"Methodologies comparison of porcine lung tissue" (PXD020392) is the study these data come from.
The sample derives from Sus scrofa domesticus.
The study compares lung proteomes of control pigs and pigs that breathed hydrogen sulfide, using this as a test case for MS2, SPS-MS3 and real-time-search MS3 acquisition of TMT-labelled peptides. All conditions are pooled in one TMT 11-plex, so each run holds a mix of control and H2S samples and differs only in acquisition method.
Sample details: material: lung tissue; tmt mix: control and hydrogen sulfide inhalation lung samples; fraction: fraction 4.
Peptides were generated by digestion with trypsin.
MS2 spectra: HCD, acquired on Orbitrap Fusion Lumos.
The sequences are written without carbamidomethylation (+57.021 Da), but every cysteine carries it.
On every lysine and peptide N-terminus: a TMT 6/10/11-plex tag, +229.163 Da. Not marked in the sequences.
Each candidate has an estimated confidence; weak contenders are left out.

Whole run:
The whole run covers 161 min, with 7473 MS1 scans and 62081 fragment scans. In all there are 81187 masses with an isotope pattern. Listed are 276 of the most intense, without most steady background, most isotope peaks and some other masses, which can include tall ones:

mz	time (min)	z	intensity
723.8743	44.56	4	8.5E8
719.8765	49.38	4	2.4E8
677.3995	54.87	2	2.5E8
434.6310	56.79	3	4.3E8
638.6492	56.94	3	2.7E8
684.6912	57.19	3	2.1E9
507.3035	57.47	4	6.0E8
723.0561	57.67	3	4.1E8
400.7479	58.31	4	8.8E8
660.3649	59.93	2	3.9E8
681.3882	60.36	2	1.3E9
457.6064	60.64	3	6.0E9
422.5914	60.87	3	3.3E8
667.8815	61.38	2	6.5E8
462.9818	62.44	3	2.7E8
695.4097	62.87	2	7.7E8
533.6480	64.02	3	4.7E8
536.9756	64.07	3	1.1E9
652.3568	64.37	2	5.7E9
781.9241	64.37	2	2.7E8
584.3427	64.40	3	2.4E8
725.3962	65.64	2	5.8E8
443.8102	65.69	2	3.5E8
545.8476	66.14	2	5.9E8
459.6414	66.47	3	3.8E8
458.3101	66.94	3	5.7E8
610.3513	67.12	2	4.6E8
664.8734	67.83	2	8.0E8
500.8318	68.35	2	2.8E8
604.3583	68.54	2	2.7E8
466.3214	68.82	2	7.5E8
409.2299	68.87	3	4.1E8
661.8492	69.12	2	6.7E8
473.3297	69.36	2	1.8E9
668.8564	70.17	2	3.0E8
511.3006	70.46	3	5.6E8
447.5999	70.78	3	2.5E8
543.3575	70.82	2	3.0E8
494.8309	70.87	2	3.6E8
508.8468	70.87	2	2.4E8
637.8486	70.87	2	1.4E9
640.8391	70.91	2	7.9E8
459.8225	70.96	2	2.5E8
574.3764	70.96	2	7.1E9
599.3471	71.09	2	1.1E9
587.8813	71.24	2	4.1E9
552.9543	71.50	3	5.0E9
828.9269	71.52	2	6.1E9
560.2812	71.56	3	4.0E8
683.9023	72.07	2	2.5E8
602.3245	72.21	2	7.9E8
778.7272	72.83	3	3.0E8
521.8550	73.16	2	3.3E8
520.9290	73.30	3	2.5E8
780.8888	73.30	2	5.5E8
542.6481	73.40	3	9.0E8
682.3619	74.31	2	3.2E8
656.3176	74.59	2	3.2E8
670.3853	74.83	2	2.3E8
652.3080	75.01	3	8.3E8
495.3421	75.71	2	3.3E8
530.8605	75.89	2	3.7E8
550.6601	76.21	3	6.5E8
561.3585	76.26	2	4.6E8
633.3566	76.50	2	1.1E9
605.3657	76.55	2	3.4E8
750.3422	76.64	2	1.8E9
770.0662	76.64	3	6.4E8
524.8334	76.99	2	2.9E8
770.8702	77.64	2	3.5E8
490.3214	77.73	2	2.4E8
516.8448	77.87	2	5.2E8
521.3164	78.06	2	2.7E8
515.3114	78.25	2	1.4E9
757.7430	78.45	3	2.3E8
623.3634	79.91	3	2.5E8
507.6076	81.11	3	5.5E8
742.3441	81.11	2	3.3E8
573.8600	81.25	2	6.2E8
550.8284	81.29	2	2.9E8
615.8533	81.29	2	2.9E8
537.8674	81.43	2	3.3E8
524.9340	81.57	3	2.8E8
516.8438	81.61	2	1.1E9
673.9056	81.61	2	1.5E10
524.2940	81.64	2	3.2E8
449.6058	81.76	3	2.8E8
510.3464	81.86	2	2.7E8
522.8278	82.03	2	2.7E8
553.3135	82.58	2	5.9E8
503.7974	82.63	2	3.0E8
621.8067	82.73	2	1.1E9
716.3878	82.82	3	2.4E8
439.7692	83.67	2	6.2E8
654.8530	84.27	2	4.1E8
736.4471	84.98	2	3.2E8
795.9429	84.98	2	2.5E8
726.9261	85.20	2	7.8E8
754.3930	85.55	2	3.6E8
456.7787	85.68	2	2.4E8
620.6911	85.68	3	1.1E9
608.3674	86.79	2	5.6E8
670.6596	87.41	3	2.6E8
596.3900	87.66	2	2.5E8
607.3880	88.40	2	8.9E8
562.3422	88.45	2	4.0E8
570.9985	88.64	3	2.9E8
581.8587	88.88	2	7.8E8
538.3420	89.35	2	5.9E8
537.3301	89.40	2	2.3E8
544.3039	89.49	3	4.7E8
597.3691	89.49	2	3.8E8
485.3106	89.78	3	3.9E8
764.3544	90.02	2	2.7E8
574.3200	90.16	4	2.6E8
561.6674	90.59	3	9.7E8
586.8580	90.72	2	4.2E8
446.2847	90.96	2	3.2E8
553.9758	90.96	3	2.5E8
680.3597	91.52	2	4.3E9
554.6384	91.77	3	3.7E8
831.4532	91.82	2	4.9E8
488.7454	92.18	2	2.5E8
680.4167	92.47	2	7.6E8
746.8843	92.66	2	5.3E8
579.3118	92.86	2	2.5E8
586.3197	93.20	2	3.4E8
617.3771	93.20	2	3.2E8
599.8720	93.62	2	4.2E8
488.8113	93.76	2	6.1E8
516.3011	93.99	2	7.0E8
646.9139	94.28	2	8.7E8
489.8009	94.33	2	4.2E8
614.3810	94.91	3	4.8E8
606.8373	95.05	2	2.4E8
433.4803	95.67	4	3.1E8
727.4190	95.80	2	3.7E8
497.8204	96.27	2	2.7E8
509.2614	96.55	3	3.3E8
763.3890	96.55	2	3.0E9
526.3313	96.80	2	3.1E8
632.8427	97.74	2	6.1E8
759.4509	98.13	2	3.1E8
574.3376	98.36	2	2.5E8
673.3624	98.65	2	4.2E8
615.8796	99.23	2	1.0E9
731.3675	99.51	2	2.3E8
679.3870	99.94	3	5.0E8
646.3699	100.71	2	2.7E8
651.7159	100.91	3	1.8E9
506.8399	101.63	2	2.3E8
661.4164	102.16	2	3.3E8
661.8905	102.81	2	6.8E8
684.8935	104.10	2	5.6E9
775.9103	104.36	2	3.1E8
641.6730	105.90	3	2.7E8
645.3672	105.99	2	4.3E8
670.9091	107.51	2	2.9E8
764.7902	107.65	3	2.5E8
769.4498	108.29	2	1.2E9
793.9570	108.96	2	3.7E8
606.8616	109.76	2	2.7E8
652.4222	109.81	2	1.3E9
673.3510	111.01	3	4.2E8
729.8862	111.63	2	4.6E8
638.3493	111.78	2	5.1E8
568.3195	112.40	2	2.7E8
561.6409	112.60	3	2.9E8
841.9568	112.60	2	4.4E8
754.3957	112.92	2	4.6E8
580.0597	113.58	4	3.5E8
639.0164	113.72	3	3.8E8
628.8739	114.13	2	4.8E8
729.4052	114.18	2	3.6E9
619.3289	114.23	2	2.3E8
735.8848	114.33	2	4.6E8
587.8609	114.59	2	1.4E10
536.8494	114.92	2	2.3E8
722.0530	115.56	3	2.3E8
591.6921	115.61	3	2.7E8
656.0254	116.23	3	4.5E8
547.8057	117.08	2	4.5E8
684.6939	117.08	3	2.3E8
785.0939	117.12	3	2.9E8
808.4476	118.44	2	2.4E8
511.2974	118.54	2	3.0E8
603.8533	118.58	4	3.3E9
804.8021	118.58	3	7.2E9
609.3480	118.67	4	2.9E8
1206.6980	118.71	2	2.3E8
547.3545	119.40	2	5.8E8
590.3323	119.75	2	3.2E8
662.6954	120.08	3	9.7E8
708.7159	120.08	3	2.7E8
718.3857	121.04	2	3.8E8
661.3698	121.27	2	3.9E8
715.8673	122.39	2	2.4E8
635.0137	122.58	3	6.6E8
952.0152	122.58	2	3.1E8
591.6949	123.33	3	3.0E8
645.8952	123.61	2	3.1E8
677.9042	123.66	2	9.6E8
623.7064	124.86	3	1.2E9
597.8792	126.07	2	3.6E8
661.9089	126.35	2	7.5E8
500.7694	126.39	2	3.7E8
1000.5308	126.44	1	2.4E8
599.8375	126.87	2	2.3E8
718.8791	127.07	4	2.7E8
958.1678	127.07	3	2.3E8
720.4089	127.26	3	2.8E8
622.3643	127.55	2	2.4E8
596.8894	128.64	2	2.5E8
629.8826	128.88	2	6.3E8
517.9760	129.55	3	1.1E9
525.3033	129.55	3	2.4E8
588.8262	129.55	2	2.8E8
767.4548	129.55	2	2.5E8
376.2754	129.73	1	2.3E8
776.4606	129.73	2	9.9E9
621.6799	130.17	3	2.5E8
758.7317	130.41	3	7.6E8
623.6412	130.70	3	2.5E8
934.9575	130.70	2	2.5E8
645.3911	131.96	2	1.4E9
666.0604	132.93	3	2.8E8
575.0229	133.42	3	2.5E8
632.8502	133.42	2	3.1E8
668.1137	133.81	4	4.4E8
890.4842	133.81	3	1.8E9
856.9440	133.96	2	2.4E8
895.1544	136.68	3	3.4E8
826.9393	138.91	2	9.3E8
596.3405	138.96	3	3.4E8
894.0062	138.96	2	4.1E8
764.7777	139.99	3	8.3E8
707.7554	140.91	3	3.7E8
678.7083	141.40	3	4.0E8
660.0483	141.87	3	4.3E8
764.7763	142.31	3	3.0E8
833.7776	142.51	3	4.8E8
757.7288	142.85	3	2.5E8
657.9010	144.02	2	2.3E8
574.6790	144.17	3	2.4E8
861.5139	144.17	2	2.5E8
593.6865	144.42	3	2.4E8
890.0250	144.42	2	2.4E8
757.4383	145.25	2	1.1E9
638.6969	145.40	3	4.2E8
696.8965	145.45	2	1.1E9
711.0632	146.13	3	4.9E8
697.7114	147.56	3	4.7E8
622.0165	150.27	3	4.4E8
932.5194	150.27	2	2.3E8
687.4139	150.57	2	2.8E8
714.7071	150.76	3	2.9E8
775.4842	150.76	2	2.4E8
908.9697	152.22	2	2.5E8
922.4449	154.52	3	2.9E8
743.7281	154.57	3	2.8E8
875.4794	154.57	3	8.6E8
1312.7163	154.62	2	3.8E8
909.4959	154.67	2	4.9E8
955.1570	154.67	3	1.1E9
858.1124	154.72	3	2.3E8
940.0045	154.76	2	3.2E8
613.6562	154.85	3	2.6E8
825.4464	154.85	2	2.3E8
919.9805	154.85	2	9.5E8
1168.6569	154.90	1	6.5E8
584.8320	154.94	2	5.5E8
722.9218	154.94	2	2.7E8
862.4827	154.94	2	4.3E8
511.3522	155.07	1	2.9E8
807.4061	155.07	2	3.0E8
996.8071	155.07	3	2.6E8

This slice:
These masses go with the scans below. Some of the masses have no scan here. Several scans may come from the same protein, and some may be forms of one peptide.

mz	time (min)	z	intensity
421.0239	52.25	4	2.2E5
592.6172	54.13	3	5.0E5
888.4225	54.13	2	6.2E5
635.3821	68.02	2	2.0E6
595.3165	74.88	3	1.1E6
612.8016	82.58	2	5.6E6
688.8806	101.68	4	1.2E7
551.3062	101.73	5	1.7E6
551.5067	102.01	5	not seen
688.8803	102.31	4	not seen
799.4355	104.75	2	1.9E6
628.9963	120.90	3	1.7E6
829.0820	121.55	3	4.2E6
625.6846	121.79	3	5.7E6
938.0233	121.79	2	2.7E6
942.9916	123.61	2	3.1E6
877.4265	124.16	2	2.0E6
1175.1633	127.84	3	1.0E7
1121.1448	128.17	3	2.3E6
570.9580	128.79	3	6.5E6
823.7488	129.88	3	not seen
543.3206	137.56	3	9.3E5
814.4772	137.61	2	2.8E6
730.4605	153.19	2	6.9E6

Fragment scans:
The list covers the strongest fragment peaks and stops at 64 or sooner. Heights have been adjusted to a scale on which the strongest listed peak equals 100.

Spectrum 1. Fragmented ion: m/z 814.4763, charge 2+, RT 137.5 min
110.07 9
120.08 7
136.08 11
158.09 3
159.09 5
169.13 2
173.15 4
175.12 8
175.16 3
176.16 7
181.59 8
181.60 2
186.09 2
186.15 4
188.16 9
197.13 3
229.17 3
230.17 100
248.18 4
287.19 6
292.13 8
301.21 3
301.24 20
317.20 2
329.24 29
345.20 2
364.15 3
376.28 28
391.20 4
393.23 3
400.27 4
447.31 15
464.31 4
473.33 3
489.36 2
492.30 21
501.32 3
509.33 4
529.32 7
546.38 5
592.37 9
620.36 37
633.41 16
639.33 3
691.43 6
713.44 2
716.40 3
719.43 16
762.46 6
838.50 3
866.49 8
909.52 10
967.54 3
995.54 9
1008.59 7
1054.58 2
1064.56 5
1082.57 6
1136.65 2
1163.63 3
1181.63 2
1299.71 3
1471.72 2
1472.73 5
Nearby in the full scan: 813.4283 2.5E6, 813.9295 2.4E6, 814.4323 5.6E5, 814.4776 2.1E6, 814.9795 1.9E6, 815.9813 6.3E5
Proposed peptides:
#1 VYQVFESVAK: near certain
Source protein: 2-methoxy-6-polyprenyl-1,4-benzoquinol methylase, mitochondrial (COQ5, F1RJK0)
Identified fragments: [(376.28, "y1+"), (447.31, "y2+"), (546.38, "y3+"), (633.41, "y4+"), (762.46, "y5+"), (909.52, "y6+"), (1008.59, "y7+"), (1136.65, "y8+"), (1299.71, "y9+"), (329.24, "b1+"), (492.30, "b2+"), (620.36, "b3+"), (719.43, "b4+"), (866.49, "b5+"), (995.54, "b6+"), (1082.57, "b7+"), (1181.63, "b8+"), (1064.56, "b7-H2O+"), (1163.63, "b8-H2O+"), (301.24, "a1+"), (464.31, "a2+"), (592.37, "a3+"), (691.43, "a4+"), (838.50, "a5+"), (967.54, "a6+"), (1054.58, "a7+"), (292.13, "int(YQ)"), (364.15, "int(FES)"), (391.20, "int(YQV)"), (120.08, "immonium F"), (136.08, "immonium Y"), (230.17, "intact tag")]

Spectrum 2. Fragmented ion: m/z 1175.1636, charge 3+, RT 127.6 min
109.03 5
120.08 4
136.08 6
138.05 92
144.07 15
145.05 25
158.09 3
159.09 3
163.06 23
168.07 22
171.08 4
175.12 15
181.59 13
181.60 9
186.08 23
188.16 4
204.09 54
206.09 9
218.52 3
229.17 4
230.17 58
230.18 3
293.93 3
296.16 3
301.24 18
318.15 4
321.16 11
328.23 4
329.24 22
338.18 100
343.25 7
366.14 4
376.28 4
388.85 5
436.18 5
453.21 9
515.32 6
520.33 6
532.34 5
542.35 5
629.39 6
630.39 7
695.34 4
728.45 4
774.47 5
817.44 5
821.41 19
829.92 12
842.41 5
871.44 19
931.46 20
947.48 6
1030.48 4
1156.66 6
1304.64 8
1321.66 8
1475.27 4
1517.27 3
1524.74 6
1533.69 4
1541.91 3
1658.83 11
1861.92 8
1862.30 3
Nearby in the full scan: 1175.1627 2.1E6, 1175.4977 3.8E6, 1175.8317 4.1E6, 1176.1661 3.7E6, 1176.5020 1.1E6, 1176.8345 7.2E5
Proposed peptides:
#1 VWN[+1864.6342]STFIEDYR: very likely
Source protein: Uncharacterized protein (A0A4X1URD4)
Identified fragments: [(175.12, "y1+"), (338.18, "y2+"), (453.21, "y3+"), (695.34, "y5+"), (842.41, "y6+"), (1030.48, "y8+"), (329.24, "b1+"), (515.32, "b2+"), (817.44, "b5+"), (1321.66, "b9+"), (158.09, "y1-NH3+"), (321.16, "y2-NH3+"), (436.18, "y3-NH3+"), (947.48, "b6-NH3+"), (1304.64, "b9-NH3+"), (301.24, "a1+"), (138.05, "HexNAc fragment"), (144.07, "HexNAc fragment"), (168.07, "HexNAc-2H2O"), (186.08, "HexNAc-H2O"), (204.09, "HexNAc"), (366.14, "HexHexNAc"), (829.92, "Y0++"), (931.46, "Y1++"), (1658.83, "Y0+"), (1861.92, "Y1+"), (120.08, "immonium F"), (136.08, "immonium Y"), (159.09, "immonium W"), (230.17, "intact tag")]

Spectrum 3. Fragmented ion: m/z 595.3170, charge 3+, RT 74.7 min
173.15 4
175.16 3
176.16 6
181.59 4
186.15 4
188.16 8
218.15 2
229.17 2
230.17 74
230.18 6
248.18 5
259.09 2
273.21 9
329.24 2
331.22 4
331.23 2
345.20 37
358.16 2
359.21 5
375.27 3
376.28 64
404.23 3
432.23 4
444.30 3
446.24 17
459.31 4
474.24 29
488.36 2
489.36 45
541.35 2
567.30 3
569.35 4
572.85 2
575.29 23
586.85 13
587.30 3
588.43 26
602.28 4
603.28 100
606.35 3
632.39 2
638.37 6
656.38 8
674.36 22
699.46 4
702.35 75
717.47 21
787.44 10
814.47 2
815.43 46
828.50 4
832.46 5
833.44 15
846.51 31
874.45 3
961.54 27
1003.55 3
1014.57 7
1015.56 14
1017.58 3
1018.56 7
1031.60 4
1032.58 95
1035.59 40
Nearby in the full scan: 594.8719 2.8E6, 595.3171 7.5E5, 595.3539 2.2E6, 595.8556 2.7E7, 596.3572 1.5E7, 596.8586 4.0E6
Proposed peptides: none found

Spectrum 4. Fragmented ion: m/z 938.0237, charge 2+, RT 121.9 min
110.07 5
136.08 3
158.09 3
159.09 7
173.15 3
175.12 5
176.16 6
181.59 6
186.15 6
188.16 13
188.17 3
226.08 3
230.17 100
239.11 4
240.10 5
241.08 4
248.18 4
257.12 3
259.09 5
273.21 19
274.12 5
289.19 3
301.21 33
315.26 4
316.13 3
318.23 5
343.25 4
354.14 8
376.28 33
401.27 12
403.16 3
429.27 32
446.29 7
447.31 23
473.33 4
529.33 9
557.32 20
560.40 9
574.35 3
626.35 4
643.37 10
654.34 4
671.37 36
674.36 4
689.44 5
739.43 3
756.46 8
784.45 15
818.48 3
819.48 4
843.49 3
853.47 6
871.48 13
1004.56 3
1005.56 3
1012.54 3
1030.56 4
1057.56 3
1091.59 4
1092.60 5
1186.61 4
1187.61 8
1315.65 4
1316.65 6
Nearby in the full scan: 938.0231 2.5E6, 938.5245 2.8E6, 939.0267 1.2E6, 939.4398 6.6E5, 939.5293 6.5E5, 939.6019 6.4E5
Proposed peptides:
#1 AQQNLSWEEIAK: near certain
Source protein: 2-methoxy-6-polyprenyl-1,4-benzoquinol methylase, mitochondrial (COQ5, F1RJK0)
Identified fragments: [(376.28, "y1+"), (447.31, "y2+"), (560.40, "y3+"), (689.44, "y4+"), (818.48, "y5+"), (1004.56, "y6+"), (1091.59, "y7+"), (301.21, "b1+"), (429.27, "b2+"), (557.32, "b3+"), (671.37, "b4+"), (784.45, "b5+"), (871.48, "b6+"), (1057.56, "b7+"), (1186.61, "b8+"), (1315.65, "b9+"), (654.34, "b4-NH3+"), (853.47, "b6-H2O+"), (273.21, "a1+"), (401.27, "a2+"), (529.33, "a3+"), (643.37, "a4+"), (756.46, "a5+"), (843.49, "a6+"), (241.08, "int(EE-H2O)"), (257.12, "int(QQ)"), (259.09, "int(EE)"), (274.12, "int(SW)"), (316.13, "int(WE)"), (403.16, "int(SWE)"), (159.09, "immonium W"), (230.17, "intact tag"), (1005.56, "y6+ 13C"), (1092.60, "y7+ 13C"), (1316.65, "b9+ 13C")]

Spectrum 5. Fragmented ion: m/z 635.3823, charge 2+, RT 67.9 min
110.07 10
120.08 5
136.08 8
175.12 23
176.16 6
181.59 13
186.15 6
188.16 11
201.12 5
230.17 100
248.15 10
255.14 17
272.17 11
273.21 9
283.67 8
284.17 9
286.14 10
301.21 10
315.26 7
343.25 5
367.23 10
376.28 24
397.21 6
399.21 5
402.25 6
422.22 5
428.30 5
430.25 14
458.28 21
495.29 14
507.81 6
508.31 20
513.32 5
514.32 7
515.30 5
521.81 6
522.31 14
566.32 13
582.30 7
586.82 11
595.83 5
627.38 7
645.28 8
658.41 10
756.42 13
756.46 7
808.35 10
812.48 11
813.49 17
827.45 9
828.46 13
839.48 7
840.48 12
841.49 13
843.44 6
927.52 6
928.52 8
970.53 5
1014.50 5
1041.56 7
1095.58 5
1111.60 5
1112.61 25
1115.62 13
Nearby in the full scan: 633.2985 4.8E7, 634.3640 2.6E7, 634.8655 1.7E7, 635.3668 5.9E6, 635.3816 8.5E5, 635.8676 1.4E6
Proposed peptides:
#1 IDGPPGQK: likely
Source protein: Latent-transforming growth factor beta-binding protein 1 (LTBP1, A0A8D1U1W6), if the peptide is right
Identified fragments: [(376.28, "y1+"), (658.41, "y4+"), (812.48, "y6+"), (927.52, "y7+"), (343.25, "b1+"), (458.28, "b2+"), (515.30, "b3+"), (315.26, "a1+"), (230.17, "intact tag")]

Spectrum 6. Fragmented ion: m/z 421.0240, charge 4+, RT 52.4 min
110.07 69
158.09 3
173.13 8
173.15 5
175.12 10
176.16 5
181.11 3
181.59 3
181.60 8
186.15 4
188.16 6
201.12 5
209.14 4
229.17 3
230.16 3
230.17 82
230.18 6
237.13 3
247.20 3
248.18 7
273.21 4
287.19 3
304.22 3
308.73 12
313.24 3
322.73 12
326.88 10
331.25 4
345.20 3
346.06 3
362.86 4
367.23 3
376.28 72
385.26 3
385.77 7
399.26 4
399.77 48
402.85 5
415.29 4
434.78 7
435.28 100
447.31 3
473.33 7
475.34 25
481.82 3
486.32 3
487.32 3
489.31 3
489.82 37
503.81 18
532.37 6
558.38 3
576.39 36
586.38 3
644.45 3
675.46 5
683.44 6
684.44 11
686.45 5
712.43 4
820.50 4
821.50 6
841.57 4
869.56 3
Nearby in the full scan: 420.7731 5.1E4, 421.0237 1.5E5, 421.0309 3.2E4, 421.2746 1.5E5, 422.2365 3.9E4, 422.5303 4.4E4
Proposed peptides:
#1 GKPGAHVTVK: near certain
Source protein: Heterogeneous nuclear ribonucleoproteins A2/B1 (HNRNPA2B1, A0A8D1R1L4)
Identified fragments: [(376.28, "y1+"), (475.34, "y2+"), (576.39, "y3+"), (675.46, "y4+"), (287.19, "b1+"), (644.45, "b2+"), (322.73, "b2++"), (399.77, "b4++"), (869.56, "b5+"), (435.28, "b5++"), (503.81, "b6++"), (558.38, "y3-H2O+"), (841.57, "a5+"), (173.13, "int(VT-CO)"), (201.12, "int(VT)"), (209.14, "int(HV-CO)"), (237.13, "int(HV)"), (110.07, "immonium H"), (230.17, "intact tag")]

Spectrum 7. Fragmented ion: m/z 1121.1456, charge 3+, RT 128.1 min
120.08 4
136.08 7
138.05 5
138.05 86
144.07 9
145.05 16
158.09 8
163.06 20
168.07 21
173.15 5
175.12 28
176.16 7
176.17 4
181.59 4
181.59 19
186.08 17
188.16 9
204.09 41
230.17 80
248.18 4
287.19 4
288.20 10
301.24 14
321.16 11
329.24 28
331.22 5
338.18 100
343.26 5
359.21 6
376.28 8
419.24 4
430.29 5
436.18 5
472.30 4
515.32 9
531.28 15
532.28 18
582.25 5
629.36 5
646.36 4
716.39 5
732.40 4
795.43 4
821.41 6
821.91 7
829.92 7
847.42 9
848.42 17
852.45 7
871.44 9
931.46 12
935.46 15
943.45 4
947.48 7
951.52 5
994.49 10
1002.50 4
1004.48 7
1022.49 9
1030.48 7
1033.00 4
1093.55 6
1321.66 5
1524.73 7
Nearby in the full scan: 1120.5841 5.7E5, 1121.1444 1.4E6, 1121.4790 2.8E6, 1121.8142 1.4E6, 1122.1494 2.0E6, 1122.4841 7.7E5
Proposed peptides:
#1 VWNSTFIEDYR plus an N-glycan near 1703 Da; its composition is open: very likely
Source protein: Uncharacterized protein (A0A4X1URD4)
Identified fragments: [(175.12, "y1+"), (338.18, "y2+"), (582.25, "y4+"), (943.45, "y7+"), (1030.48, "y8+"), (329.24, "b1+"), (515.32, "b2+"), (629.36, "b3+"), (716.39, "b4+"), (1321.66, "b9+"), (158.09, "y1-NH3+"), (321.16, "y2-NH3+"), (436.18, "y3-NH3+"), (947.48, "b6-NH3+"), (301.24, "a1+"), (138.05, "HexNAc fragment"), (144.07, "HexNAc fragment"), (168.07, "HexNAc-2H2O"), (186.08, "HexNAc-H2O"), (204.09, "HexNAc"), (829.92, "Y0++"), (931.46, "Y1++"), (1033.00, "Y2++"), (120.08, "immonium F"), (136.08, "immonium Y"), (230.17, "intact tag")]

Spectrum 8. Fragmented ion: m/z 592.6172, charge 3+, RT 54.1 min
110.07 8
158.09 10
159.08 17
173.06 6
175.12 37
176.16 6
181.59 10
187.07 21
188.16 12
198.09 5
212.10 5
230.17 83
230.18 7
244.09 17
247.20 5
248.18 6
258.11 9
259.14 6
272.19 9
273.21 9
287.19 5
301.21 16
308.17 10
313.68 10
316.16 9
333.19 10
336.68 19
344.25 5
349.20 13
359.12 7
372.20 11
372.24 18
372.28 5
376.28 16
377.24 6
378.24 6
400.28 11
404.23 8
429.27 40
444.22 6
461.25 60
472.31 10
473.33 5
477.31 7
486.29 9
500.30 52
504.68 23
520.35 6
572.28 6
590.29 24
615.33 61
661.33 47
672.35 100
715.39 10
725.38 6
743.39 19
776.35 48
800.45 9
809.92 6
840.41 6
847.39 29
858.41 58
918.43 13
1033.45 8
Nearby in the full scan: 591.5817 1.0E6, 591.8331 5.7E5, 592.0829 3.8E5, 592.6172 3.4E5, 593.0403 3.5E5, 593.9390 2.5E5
Proposed peptides:
#1 AAGADGADAADAEGAGTR: near certain
Source protein: Hexosyltransferase (B3GNT9, A0A8D0V2F6)
Identified fragments: [(175.12, "y1+"), (333.19, "y3+"), (404.23, "y4+"), (461.25, "y5+"), (590.29, "y6+"), (661.33, "y7+"), (776.35, "y8+"), (847.39, "y9+"), (918.43, "y10+"), (1033.45, "y11+"), (301.21, "b1+"), (372.24, "b2+"), (429.27, "b3+"), (500.30, "b4+"), (615.33, "b5+"), (672.35, "b6+"), (743.39, "b7+"), (858.41, "b8+"), (158.09, "y1-NH3+"), (259.14, "y2-NH3+"), (316.16, "y3-NH3+"), (444.22, "y5-NH3+"), (572.28, "y6-H2O+"), (725.38, "b7-H2O+"), (840.41, "b8-H2O+"), (273.21, "a1+"), (344.25, "a2+"), (472.31, "a4+"), (715.39, "a7+"), (159.08, "int(GT)"), (173.06, "int(DG)"), (187.07, "int(AD)"), (244.09, "int(GAD)"), (258.11, "int(ADA)"), (359.12, "int(DGAD)"), (230.17, "intact tag")]

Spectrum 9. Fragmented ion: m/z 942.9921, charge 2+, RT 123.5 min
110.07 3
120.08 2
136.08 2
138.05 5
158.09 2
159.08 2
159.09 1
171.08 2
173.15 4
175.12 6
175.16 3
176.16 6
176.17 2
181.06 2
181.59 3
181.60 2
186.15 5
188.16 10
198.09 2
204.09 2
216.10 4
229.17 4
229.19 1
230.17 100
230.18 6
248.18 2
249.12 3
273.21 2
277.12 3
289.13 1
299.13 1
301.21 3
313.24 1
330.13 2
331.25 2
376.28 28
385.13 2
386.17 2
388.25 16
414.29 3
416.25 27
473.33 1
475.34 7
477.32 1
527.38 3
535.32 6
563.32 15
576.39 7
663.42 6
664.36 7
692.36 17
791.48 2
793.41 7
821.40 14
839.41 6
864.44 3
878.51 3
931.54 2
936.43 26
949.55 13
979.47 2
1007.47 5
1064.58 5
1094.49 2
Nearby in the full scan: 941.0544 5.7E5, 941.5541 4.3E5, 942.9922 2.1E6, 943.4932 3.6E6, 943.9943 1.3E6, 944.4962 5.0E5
Proposed peptides:
#1 WFEEN[+0.9840]ASQSTVK: near certain
Source protein: Interleukin enhancer-binding factor 2 (ILF2, A0A8D1CDY2)
Identified fragments: [(376.28, "y1+"), (475.34, "y2+"), (576.39, "y3+"), (663.42, "y4+"), (791.48, "y5+"), (878.51, "y6+"), (949.55, "y7+"), (1064.58, "y8+"), (416.25, "b1+"), (563.32, "b2+"), (692.36, "b3+"), (821.40, "b4+"), (936.43, "b5+"), (1007.47, "b6+"), (1094.49, "b7+"), (931.54, "y7-H2O+"), (388.25, "a1+"), (535.32, "a2+"), (664.36, "a3+"), (793.41, "a4+"), (979.47, "a6+"), (159.08, "int(AS)"), (198.09, "int(SQ-H2O)"), (216.10, "int(SQ)"), (249.12, "int(FE-CO)"), (277.12, "int(FE)"), (120.08, "immonium F"), (159.09, "immonium W"), (230.17, "intact tag")]

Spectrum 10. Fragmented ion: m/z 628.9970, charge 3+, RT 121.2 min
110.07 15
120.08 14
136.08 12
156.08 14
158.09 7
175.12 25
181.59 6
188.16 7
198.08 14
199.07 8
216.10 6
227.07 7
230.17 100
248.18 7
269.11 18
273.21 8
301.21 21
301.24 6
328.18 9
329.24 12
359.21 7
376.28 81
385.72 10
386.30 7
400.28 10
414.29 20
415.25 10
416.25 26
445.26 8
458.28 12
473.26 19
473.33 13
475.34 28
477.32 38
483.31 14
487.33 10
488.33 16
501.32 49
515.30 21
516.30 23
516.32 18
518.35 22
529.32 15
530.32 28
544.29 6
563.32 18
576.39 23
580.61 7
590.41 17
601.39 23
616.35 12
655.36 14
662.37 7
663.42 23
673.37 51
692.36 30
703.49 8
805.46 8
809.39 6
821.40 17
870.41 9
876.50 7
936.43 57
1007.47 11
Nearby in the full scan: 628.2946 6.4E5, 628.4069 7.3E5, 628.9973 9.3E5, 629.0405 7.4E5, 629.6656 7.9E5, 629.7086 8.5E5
Same neutral mass as scan 9, in a different charge state, but 2 min earlier. The peaks in common include scan 9's b3+, b4+, b5+, b6+, y1+, y2+, y3+ and y4+.
Proposed peptides:
#1 WFEEN[+0.9840]ASQSTVK: near certain
Source protein: Interleukin enhancer-binding factor 2 (ILF2, A0A8D1CDY2)
Identified fragments: [(376.28, "y1+"), (475.34, "y2+"), (576.39, "y3+"), (663.42, "y4+"), (416.25, "b1+"), (563.32, "b2+"), (692.36, "b3+"), (821.40, "b4+"), (936.43, "b5+"), (1007.47, "b6+"), (120.08, "immonium F"), (230.17, "intact tag")]

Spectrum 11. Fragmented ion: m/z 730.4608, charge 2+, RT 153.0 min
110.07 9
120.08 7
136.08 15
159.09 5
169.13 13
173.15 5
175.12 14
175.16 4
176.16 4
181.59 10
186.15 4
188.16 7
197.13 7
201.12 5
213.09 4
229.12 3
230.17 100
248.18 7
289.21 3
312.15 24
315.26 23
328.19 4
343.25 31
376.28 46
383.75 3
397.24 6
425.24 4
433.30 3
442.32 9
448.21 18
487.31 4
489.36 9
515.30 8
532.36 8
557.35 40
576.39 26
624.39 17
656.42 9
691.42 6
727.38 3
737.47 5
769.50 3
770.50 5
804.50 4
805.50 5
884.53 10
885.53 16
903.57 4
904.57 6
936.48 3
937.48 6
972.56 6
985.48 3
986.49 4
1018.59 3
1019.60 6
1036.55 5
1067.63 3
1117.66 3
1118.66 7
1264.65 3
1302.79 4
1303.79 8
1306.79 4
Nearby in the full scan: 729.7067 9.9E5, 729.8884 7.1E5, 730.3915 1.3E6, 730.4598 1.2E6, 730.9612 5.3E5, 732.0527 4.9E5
Proposed peptides:
#1 IVDVLDSIK: near certain
Source protein: Carbonic anhydrase (CA2, A0A8D0JUY7)
Identified fragments: [(376.28, "y1+"), (489.36, "y2+"), (576.39, "y3+"), (691.42, "y4+"), (804.50, "y5+"), (903.57, "y6+"), (1018.59, "y7+"), (1117.66, "y8+"), (343.25, "b1+"), (442.32, "b2+"), (557.35, "b3+"), (656.42, "b4+"), (769.50, "b5+"), (884.53, "b6+"), (315.26, "a1+"), (328.19, "int(DVL)"), (230.17, "intact tag")]

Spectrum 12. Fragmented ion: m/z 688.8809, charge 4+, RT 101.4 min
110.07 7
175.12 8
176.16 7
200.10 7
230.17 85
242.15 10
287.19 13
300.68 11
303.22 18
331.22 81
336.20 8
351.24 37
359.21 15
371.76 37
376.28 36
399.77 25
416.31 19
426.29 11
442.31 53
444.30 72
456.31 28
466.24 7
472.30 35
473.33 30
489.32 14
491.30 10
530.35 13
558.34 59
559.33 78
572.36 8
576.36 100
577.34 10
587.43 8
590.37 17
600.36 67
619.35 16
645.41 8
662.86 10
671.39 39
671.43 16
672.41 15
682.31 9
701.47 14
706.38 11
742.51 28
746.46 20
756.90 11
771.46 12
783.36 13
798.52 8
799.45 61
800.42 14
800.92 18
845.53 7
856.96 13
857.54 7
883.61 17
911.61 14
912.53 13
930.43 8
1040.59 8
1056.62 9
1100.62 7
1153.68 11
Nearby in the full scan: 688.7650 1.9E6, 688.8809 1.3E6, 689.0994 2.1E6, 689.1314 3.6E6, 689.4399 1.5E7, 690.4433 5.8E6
Proposed peptides:
#1 ELQAQLQLSTSSHQDDLRPK: near certain
Source protein: Uncharacterized protein (A0A4X1URD4)
Identified fragments: [(376.28, "y1+"), (473.33, "y2+"), (742.51, "y4+"), (371.76, "y4++"), (857.54, "y5+"), (1100.62, "y7+"), (619.35, "y8++"), (662.86, "y9++"), (706.38, "y10++"), (756.90, "y11++"), (800.42, "y12++"), (856.96, "y13++"), (359.21, "b1+"), (472.30, "b2+"), (600.36, "b3+"), (671.39, "b4+"), (799.45, "b5+"), (912.53, "b6+"), (1040.59, "b7+"), (1153.68, "b8+"), (331.22, "a1+"), (444.30, "a2+"), (572.36, "a3+"), (771.46, "a5+"), (200.10, "int(QA)"), (242.15, "int(LQ)"), (110.07, "immonium H"), (230.17, "intact tag"), (800.92, "y12++ 13C")]
Likely co-fragmented peptide: KNPLPPNVGVVDK (3+, m/z 688.76): y2+ 491.30, y3+ 590.37, b2+ 701.47, y5+ 746.46, b3+ 798.52, y6+ 845.53, b4+ 911.61, y8+ 1056.62

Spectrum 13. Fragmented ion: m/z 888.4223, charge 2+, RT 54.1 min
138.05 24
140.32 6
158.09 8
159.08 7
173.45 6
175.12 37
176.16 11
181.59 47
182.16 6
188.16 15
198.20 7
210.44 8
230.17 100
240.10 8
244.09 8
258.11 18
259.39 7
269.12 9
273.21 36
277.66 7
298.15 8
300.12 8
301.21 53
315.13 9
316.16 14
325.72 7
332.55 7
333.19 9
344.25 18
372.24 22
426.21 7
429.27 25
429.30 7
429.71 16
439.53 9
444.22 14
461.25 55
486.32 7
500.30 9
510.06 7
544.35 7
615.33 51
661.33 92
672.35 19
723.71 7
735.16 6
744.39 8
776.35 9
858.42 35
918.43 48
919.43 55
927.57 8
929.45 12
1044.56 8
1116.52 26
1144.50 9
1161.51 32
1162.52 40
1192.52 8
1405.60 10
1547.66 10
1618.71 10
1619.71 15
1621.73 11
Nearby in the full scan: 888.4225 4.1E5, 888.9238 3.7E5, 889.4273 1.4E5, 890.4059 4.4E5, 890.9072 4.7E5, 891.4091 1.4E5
The same neutral mass as scan 8, at another charge and at about the same time. Recurring here: scan 8's b6+, b8+, y1+, y3+, y5+, y7+, y8+ and y10+.
Proposed peptides:
#1 AAGADGADAADAEGAGTR: near certain
Source protein: Hexosyltransferase (B3GNT9, A0A8D0V2F6)
Identified fragments: [(175.12, "y1+"), (333.19, "y3+"), (461.25, "y5+"), (661.33, "y7+"), (776.35, "y8+"), (918.43, "y10+"), (1161.51, "y13+"), (301.21, "b1+"), (372.24, "b2+"), (429.27, "b3+"), (500.30, "b4+"), (615.33, "b5+"), (672.35, "b6+"), (858.42, "b8+"), (929.45, "b9+"), (158.09, "y1-NH3+"), (316.16, "y3-NH3+"), (444.22, "y5-NH3+"), (273.21, "a1+"), (344.25, "a2+"), (159.08, "int(GT)"), (244.09, "int(GAD)"), (258.11, "int(ADA)"), (315.13, "int(AGAD)"), (230.17, "intact tag"), (919.43, "y10+ 13C"), (1162.52, "y13+ 13C")]

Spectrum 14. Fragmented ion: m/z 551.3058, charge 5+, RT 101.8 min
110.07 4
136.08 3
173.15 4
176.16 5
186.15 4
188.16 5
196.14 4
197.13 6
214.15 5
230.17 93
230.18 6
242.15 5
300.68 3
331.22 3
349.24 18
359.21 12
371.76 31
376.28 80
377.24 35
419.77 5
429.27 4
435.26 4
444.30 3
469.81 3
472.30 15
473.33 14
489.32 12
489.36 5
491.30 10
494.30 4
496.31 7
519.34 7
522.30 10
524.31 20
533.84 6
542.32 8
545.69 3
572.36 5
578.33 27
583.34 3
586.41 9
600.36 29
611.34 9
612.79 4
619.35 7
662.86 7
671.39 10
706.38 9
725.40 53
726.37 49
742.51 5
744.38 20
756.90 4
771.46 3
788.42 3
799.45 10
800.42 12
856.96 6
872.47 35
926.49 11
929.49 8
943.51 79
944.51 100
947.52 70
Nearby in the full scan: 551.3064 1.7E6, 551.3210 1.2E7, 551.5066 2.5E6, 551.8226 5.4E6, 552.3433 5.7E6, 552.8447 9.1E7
Same neutral mass as scan 12, in a different charge state and at about the same time. Recurring here: scan 12's y4+, y4++, y8++, y9++, y10++, y11++, y12++ and y13++.
Proposed peptides:
#1 ELQAQLQLSTSSHQDDLRPK: near certain
Source protein: Uncharacterized protein (A0A4X1URD4)
Identified fragments: [(376.28, "y1+"), (473.33, "y2+"), (742.51, "y4+"), (371.76, "y4++"), (429.27, "y5++"), (619.35, "y8++"), (662.86, "y9++"), (706.38, "y10++"), (756.90, "y11++"), (800.42, "y12++"), (856.96, "y13++"), (359.21, "b1+"), (472.30, "b2+"), (600.36, "b3+"), (671.39, "b4+"), (799.45, "b5+"), (331.22, "a1+"), (444.30, "a2+"), (572.36, "a3+"), (771.46, "a5+"), (110.07, "immonium H"), (230.17, "intact tag")]

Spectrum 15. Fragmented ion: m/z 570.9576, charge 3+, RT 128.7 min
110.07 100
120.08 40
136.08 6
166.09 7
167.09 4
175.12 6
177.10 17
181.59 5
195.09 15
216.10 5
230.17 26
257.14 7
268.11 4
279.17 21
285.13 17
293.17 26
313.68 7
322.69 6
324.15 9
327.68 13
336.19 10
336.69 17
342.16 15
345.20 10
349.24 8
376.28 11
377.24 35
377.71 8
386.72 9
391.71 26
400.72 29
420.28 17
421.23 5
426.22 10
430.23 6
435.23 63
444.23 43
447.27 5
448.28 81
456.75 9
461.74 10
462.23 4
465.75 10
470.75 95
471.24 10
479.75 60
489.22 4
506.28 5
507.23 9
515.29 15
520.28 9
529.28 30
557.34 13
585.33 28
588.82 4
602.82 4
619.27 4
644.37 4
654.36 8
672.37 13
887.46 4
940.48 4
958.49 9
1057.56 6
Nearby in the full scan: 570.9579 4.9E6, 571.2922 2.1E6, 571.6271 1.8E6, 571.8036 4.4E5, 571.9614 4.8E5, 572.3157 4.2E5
Proposed peptides:
#1 FAHSQSAVFHGFF: near certain
Source protein: Uncharacterized protein (A0A4X1URD4)
Identified fragments: [(166.09, "y1+"), (507.23, "y4+"), (377.24, "b1+"), (448.28, "b2+"), (585.33, "b3+"), (293.17, "b3++"), (672.37, "b4+"), (336.69, "b4++"), (400.72, "b5++"), (887.46, "b6+"), (444.23, "b6++"), (958.49, "b7+"), (479.75, "b7++"), (1057.56, "b8+"), (529.28, "b8++"), (602.82, "b9++"), (489.22, "y4-H2O+"), (654.36, "b4-H2O+"), (327.68, "b4-H2O++"), (391.71, "b5-H2O++"), (435.23, "b6-H2O++"), (940.48, "b7-H2O+"), (470.75, "b7-H2O++"), (471.24, "b7-NH3++"), (520.28, "b8-H2O++"), (349.24, "a1+"), (420.28, "a2+"), (557.34, "a3+"), (644.37, "a4+"), (167.09, "int(HG-CO)"), (195.09, "int(HG)"), (216.10, "int(SQ)"), (257.14, "int(FH-CO)"), (285.13, "int(FH)"), (342.16, "int(FHG)"), (110.07, "immonium H"), (120.08, "immonium F"), (230.17, "intact tag")]

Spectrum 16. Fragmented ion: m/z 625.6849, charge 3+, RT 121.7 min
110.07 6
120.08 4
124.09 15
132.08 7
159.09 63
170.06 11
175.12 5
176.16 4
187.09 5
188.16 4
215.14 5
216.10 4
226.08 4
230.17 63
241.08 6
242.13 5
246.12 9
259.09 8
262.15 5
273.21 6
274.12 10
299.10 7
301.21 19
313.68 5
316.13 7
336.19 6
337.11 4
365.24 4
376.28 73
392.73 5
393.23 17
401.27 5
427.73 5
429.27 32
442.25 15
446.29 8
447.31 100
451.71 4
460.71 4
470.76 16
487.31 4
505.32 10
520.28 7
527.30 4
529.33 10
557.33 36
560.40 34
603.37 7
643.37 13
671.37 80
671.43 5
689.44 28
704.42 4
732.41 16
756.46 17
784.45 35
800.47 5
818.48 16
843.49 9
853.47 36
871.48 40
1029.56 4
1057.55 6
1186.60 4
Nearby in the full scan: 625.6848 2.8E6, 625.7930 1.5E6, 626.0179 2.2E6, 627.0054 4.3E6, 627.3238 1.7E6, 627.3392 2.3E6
The same neutral mass as scan 4, in a different charge state and at about the same time. Shared peaks include that scan's b5+, b6+, b8+, y1+, y2+, y3+, y4+ and y5+.
Proposed peptides:
#1 AQQNLSWEEIAK: near certain
Source protein: 2-methoxy-6-polyprenyl-1,4-benzoquinol methylase, mitochondrial (COQ5, F1RJK0)
Identified fragments: [(376.28, "y1+"), (447.31, "y2+"), (560.40, "y3+"), (689.44, "y4+"), (818.48, "y5+"), (301.21, "b1+"), (429.27, "b2+"), (557.33, "b3+"), (671.37, "b4+"), (784.45, "b5+"), (871.48, "b6+"), (1186.60, "b8+"), (671.43, "y4-H2O+"), (800.47, "y5-H2O+"), (853.47, "b6-H2O+"), (273.21, "a1+"), (401.27, "a2+"), (529.33, "a3+"), (643.37, "a4+"), (756.46, "a5+"), (843.49, "a6+"), (241.08, "int(EE-H2O)"), (246.12, "int(SW-CO)"), (259.09, "int(EE)"), (274.12, "int(SW)"), (316.13, "int(WE)"), (159.09, "immonium W"), (230.17, "intact tag")]

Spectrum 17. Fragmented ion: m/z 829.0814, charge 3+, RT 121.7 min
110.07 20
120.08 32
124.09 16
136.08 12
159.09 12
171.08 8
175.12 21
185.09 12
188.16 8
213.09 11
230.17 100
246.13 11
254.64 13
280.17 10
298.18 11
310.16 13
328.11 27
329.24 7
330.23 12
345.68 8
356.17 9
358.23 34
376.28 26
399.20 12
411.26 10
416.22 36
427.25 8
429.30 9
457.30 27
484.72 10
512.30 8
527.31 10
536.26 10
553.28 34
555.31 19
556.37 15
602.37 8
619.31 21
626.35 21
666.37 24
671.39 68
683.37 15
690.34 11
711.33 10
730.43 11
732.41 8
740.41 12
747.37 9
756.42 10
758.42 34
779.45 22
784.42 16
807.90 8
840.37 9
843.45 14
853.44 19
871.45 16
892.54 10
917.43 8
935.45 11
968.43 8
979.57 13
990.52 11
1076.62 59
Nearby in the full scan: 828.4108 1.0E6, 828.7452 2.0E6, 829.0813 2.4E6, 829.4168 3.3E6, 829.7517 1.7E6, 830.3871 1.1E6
Proposed peptides:
#1 M[+15.9949]NQAGTSFPDDPSLLLHGPSR: near certain
Source protein: Uncharacterized protein (A0A4X1URD4)
Identified fragments: [(175.12, "y1+"), (416.22, "y4+"), (553.28, "y5+"), (666.37, "y6+"), (779.45, "y7+"), (892.54, "y8+"), (979.57, "y9+"), (1076.62, "y10+"), (619.31, "b3+"), (690.34, "b4+"), (747.37, "b5+"), (935.45, "b7+"), (399.20, "y4-NH3+"), (536.26, "y5-NH3+"), (427.25, "b2-CH4SO+"), (555.31, "b3-CH4SO+"), (626.35, "b4-CH4SO+"), (683.37, "b5-CH4SO+"), (784.42, "b6-CH4SO+"), (871.45, "b7-CH4SO+"), (917.43, "b7-H2O+"), (280.17, "int(PSL-H2O)"), (298.18, "int(PSL)"), (328.11, "int(PDD)"), (411.26, "int(PSLL)"), (110.07, "immonium H"), (120.08, "immonium F"), (230.17, "intact tag")]

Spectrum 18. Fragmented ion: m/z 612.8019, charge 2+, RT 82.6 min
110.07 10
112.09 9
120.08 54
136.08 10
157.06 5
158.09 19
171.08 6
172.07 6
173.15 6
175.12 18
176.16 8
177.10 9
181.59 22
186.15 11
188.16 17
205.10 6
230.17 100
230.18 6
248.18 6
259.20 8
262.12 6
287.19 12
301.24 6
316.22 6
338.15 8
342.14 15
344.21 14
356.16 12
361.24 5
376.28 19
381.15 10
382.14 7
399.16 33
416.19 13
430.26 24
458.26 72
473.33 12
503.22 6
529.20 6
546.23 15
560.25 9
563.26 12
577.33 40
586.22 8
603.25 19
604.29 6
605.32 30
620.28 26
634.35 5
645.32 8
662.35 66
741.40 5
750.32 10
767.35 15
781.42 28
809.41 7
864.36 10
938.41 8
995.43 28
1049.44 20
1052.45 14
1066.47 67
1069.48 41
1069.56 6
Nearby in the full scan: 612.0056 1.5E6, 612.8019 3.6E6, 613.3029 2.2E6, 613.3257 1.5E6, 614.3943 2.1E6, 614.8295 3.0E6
Proposed peptides:
#1 GGNFGFGDS[-18.0106]R: toss-up
#2 GGNFGFGD[-18.0106]SR: long shot
Source protein: Heterogeneous nuclear ribonucleoproteins A2/B1 (HNRNPA2B1, A0A8D1R1L4)
Identified fragments (first sequence): [(175.12, "y1+"), (416.19, "y4+"), (563.26, "y5+"), (620.28, "y6+"), (767.35, "y7+"), (938.41, "y9+"), (287.19, "b1+"), (344.21, "b2+"), (458.26, "b3+"), (605.32, "b4+"), (662.35, "b5+"), (809.41, "b6+"), (158.09, "y1-NH3+"), (342.14, "y3-NH3+"), (399.16, "y4-NH3+"), (546.23, "y5-NH3+"), (603.25, "y6-NH3+"), (750.32, "y7-NH3+"), (864.36, "y8-NH3+"), (645.32, "b5-NH3+"), (259.20, "a1+"), (316.22, "a2+"), (430.26, "a3+"), (577.33, "a4+"), (634.35, "a5+"), (781.42, "a6+"), (604.29, "prec-NH3++"), (172.07, "int(GN)"), (177.10, "int(FG-CO)"), (205.10, "int(FG)"), (262.12, "int(NF)"), (112.09, "immonium R-NH3"), (120.08, "immonium F"), (230.17, "intact tag")]

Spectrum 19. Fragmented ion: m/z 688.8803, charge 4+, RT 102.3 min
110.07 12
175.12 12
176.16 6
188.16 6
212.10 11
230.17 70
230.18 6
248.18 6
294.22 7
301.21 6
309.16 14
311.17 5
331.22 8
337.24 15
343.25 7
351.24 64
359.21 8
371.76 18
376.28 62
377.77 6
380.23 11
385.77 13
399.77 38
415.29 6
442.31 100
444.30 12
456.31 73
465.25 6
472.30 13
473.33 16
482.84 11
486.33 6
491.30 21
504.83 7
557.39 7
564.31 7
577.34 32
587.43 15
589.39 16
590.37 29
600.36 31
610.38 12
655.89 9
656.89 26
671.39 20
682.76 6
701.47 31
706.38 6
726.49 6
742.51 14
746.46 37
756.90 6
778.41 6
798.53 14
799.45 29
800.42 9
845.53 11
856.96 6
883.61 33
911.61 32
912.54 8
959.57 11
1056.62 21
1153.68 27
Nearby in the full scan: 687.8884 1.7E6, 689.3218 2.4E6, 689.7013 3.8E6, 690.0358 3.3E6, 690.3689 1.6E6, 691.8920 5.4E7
Same neutral mass as scan 14, at another charge. The peaks in common include that scan's y1+, y2+, y4+, y4++, y10++, y11++, y12++ and y13++.
Proposed peptides:
#1 ELQAQLQLSTSSHQDDLRPK: near certain
Source protein: Uncharacterized protein (A0A4X1URD4)
Identified fragments: [(376.28, "y1+"), (473.33, "y2+"), (742.51, "y4+"), (371.76, "y4++"), (706.38, "y10++"), (756.90, "y11++"), (800.42, "y12++"), (856.96, "y13++"), (359.21, "b1+"), (472.30, "b2+"), (600.36, "b3+"), (671.39, "b4+"), (799.45, "b5+"), (912.54, "b6+"), (1153.68, "b8+"), (331.22, "a1+"), (444.30, "a2+"), (110.07, "immonium H"), (230.17, "intact tag")]
Likely co-fragmented peptide: KNPLPPNVGVVDK (3+, m/z 688.76): y2+ 491.30, y3+ 590.37, b2+ 701.47, y5+ 746.46, b3+ 798.53, y6+ 845.53, b4+ 911.61, y7+ 959.57, y8+ 1056.62

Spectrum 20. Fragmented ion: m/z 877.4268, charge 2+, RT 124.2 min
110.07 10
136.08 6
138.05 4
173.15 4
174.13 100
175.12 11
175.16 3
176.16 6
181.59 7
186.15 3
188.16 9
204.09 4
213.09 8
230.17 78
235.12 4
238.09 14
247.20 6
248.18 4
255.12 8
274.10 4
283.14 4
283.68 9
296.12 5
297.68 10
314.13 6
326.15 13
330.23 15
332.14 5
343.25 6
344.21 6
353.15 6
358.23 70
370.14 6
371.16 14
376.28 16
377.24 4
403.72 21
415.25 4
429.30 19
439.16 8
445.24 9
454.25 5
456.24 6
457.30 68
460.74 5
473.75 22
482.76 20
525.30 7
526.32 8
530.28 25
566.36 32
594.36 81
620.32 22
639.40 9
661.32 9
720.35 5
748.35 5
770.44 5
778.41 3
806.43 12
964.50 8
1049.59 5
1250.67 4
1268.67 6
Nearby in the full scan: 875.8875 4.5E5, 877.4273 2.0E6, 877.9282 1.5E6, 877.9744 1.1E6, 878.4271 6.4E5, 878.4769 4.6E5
Proposed peptides: no peptide assigned

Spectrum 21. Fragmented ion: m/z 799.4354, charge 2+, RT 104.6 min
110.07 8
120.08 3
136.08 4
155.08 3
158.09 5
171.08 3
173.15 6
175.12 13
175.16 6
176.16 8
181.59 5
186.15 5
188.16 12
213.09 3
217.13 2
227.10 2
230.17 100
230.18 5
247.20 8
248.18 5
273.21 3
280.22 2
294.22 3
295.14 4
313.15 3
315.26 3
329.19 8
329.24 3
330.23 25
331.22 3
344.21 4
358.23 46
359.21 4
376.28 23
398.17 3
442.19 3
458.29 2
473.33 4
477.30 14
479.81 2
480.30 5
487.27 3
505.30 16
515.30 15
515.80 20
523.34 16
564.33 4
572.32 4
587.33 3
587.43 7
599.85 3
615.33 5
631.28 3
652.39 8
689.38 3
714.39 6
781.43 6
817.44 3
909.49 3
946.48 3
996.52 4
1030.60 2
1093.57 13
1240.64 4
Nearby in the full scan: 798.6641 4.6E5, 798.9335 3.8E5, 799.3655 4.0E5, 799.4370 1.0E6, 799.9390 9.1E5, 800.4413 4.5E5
Proposed peptides:
#1 QFPSQEEFK: near certain
Source protein: 2-methoxy-6-polyprenyl-1,4-benzoquinol methylase, mitochondrial (COQ5, F1RJK0)
Identified fragments: [(376.28, "y1+"), (523.34, "y2+"), (652.39, "y3+"), (781.43, "y4+"), (909.49, "y5+"), (996.52, "y6+"), (1093.57, "y7+"), (1240.64, "y8+"), (358.23, "b1+"), (505.30, "b2+"), (689.38, "b4+"), (817.44, "b5+"), (946.48, "b6+"), (330.23, "a1+"), (477.30, "a2+"), (295.14, "int(PSQ-H2O)"), (313.15, "int(PSQ)"), (442.19, "int(PSQE)"), (120.08, "immonium F"), (230.17, "intact tag")]

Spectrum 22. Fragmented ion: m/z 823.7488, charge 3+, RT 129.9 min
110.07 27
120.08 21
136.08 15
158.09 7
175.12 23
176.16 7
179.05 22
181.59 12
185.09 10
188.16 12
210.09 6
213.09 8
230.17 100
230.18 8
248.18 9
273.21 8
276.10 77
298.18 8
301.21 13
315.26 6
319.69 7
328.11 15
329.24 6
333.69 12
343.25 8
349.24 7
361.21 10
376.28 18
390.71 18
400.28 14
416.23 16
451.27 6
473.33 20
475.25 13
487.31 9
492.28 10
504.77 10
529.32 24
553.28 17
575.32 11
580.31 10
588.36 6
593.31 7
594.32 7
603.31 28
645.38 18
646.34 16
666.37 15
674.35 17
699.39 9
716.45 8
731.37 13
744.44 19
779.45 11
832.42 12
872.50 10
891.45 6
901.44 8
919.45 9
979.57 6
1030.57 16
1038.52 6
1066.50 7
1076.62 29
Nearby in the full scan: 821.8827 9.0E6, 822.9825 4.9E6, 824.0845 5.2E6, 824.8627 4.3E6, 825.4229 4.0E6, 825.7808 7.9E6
Compared with scan 17, this peptide measures about 16.00 Da lighter. The peaks in common include scan 17's y1+, y4+, y5+, y6+, y7+, y9+ and y10+. Shifted by that mass: scan 17's b3+ to 603.31, b4+ to 674.35, b5+ to 731.37, b7+ to 919.45.
Proposed peptides:
#1 MNQAGTSFPDDPSLLLHGPSR: near certain
Source protein: Uncharacterized protein (A0A4X1URD4)
Identified fragments: [(175.12, "y1+"), (416.23, "y4+"), (553.28, "y5+"), (666.37, "y6+"), (779.45, "y7+"), (979.57, "y9+"), (1076.62, "y10+"), (361.21, "b1+"), (475.25, "b2+"), (603.31, "b3+"), (674.35, "b4+"), (731.37, "b5+"), (832.42, "b6+"), (919.45, "b7+"), (158.09, "y1-NH3+"), (901.44, "b7-H2O+"), (575.32, "a3+"), (891.45, "a7+"), (298.18, "int(PSL)"), (328.11, "int(PDD)"), (110.07, "immonium H"), (120.08, "immonium F"), (230.17, "intact tag")]

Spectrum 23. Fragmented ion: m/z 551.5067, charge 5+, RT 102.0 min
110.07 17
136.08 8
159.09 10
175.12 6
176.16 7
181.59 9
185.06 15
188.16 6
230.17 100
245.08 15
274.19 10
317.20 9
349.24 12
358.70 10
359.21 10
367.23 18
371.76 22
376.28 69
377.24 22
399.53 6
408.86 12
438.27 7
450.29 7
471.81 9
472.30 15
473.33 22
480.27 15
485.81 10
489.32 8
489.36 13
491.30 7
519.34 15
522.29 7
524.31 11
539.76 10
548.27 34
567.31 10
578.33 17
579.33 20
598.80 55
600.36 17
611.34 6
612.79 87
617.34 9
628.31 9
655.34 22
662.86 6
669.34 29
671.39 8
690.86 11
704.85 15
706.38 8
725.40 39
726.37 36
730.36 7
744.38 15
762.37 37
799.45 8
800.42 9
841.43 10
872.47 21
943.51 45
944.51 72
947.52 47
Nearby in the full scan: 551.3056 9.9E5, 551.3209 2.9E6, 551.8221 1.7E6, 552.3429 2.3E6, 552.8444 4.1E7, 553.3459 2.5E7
Proposed peptides:
#1 ELQAQLQLSTSSHQDDLRPK selected as M+1: near certain
Source protein: Uncharacterized protein (A0A4X1URD4)
Identified fragments: [(376.28, "y1+"), (473.33, "y2+"), (371.76, "y4++"), (662.86, "y9++"), (706.38, "y10++"), (800.42, "y12++"), (359.21, "b1+"), (472.30, "b2+"), (600.36, "b3+"), (671.39, "b4+"), (799.45, "b5+"), (110.07, "immonium H"), (230.17, "intact tag")]

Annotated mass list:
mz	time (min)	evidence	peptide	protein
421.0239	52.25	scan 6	GKPGAHVTVK	HNRNPA2B1
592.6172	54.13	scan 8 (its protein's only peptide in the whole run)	AAGADGADAADAEGAGTR	B3GNT9 (rests on one peptide)
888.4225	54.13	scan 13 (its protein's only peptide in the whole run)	AAGADGADAADAEGAGTR	B3GNT9 (rests on one peptide)
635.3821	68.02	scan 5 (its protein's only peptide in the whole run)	IDGPPGQK (uncertain)	LTBP1, if the peptide is right (rests on one peptide)
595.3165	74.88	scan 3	unlabelled	-
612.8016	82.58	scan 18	GGNFGFGDS[-18.0106]R (site uncertain)	HNRNPA2B1
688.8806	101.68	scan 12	ELQAQLQLSTSSHQDDLRPK	Uncharacterized protein (A0A4X1URD4)
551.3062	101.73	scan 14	ELQAQLQLSTSSHQDDLRPK	Uncharacterized protein (A0A4X1URD4)
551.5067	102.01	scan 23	ELQAQLQLSTSSHQDDLRPK selected as M+1	Uncharacterized protein (A0A4X1URD4)
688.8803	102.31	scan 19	ELQAQLQLSTSSHQDDLRPK	Uncharacterized protein (A0A4X1URD4)
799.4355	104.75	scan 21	QFPSQEEFK	COQ5
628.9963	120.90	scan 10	WFEEN[+0.9840]ASQSTVK	ILF2
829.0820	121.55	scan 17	M[+15.9949]NQAGTSFPDDPSLLLHGPSR	Uncharacterized protein (A0A4X1URD4)
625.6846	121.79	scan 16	AQQNLSWEEIAK	COQ5
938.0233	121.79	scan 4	AQQNLSWEEIAK	COQ5
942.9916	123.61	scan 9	WFEEN[+0.9840]ASQSTVK	ILF2
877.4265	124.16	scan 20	unlabelled	-
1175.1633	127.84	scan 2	VWN[+1864.6342]STFIEDYR	Uncharacterized protein (A0A4X1URD4)
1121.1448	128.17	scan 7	VWNSTFIEDYR carrying about 1703 Da of N-glycan of unsettled composition	Uncharacterized protein (A0A4X1URD4)
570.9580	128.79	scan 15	FAHSQSAVFHGFF	Uncharacterized protein (A0A4X1URD4)
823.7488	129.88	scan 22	MNQAGTSFPDDPSLLLHGPSR	Uncharacterized protein (A0A4X1URD4)
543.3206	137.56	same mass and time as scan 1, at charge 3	VYQVFESVAK	COQ5
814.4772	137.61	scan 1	VYQVFESVAK	COQ5
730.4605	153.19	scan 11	IVDVLDSIK	CA2

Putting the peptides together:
- Scans 1, 4, 16 and 21: 3 peptides of 2-methoxy-6-polyprenyl-1,4-benzoquinol methylase, mitochondrial (COQ5, F1RJK0). These scans cover residues 94-103, 168-179 and 316-324 of its 353 residues.
- Scans 2, 7, 12, 14, 15, 17, 19, 22 and 23: 4 peptides of Uncharacterized protein (A0A4X1URD4). These scans cover residues 332-352, 517-529, 717-736 and 919-929 of its 1122 residues.
- Scans 6 and 18: 2 peptides of Heterogeneous nuclear ribonucleoproteins A2/B1 (HNRNPA2B1, A0A8D1R1L4). These scans cover residues 103-112 and 204-213 of its 371 residues.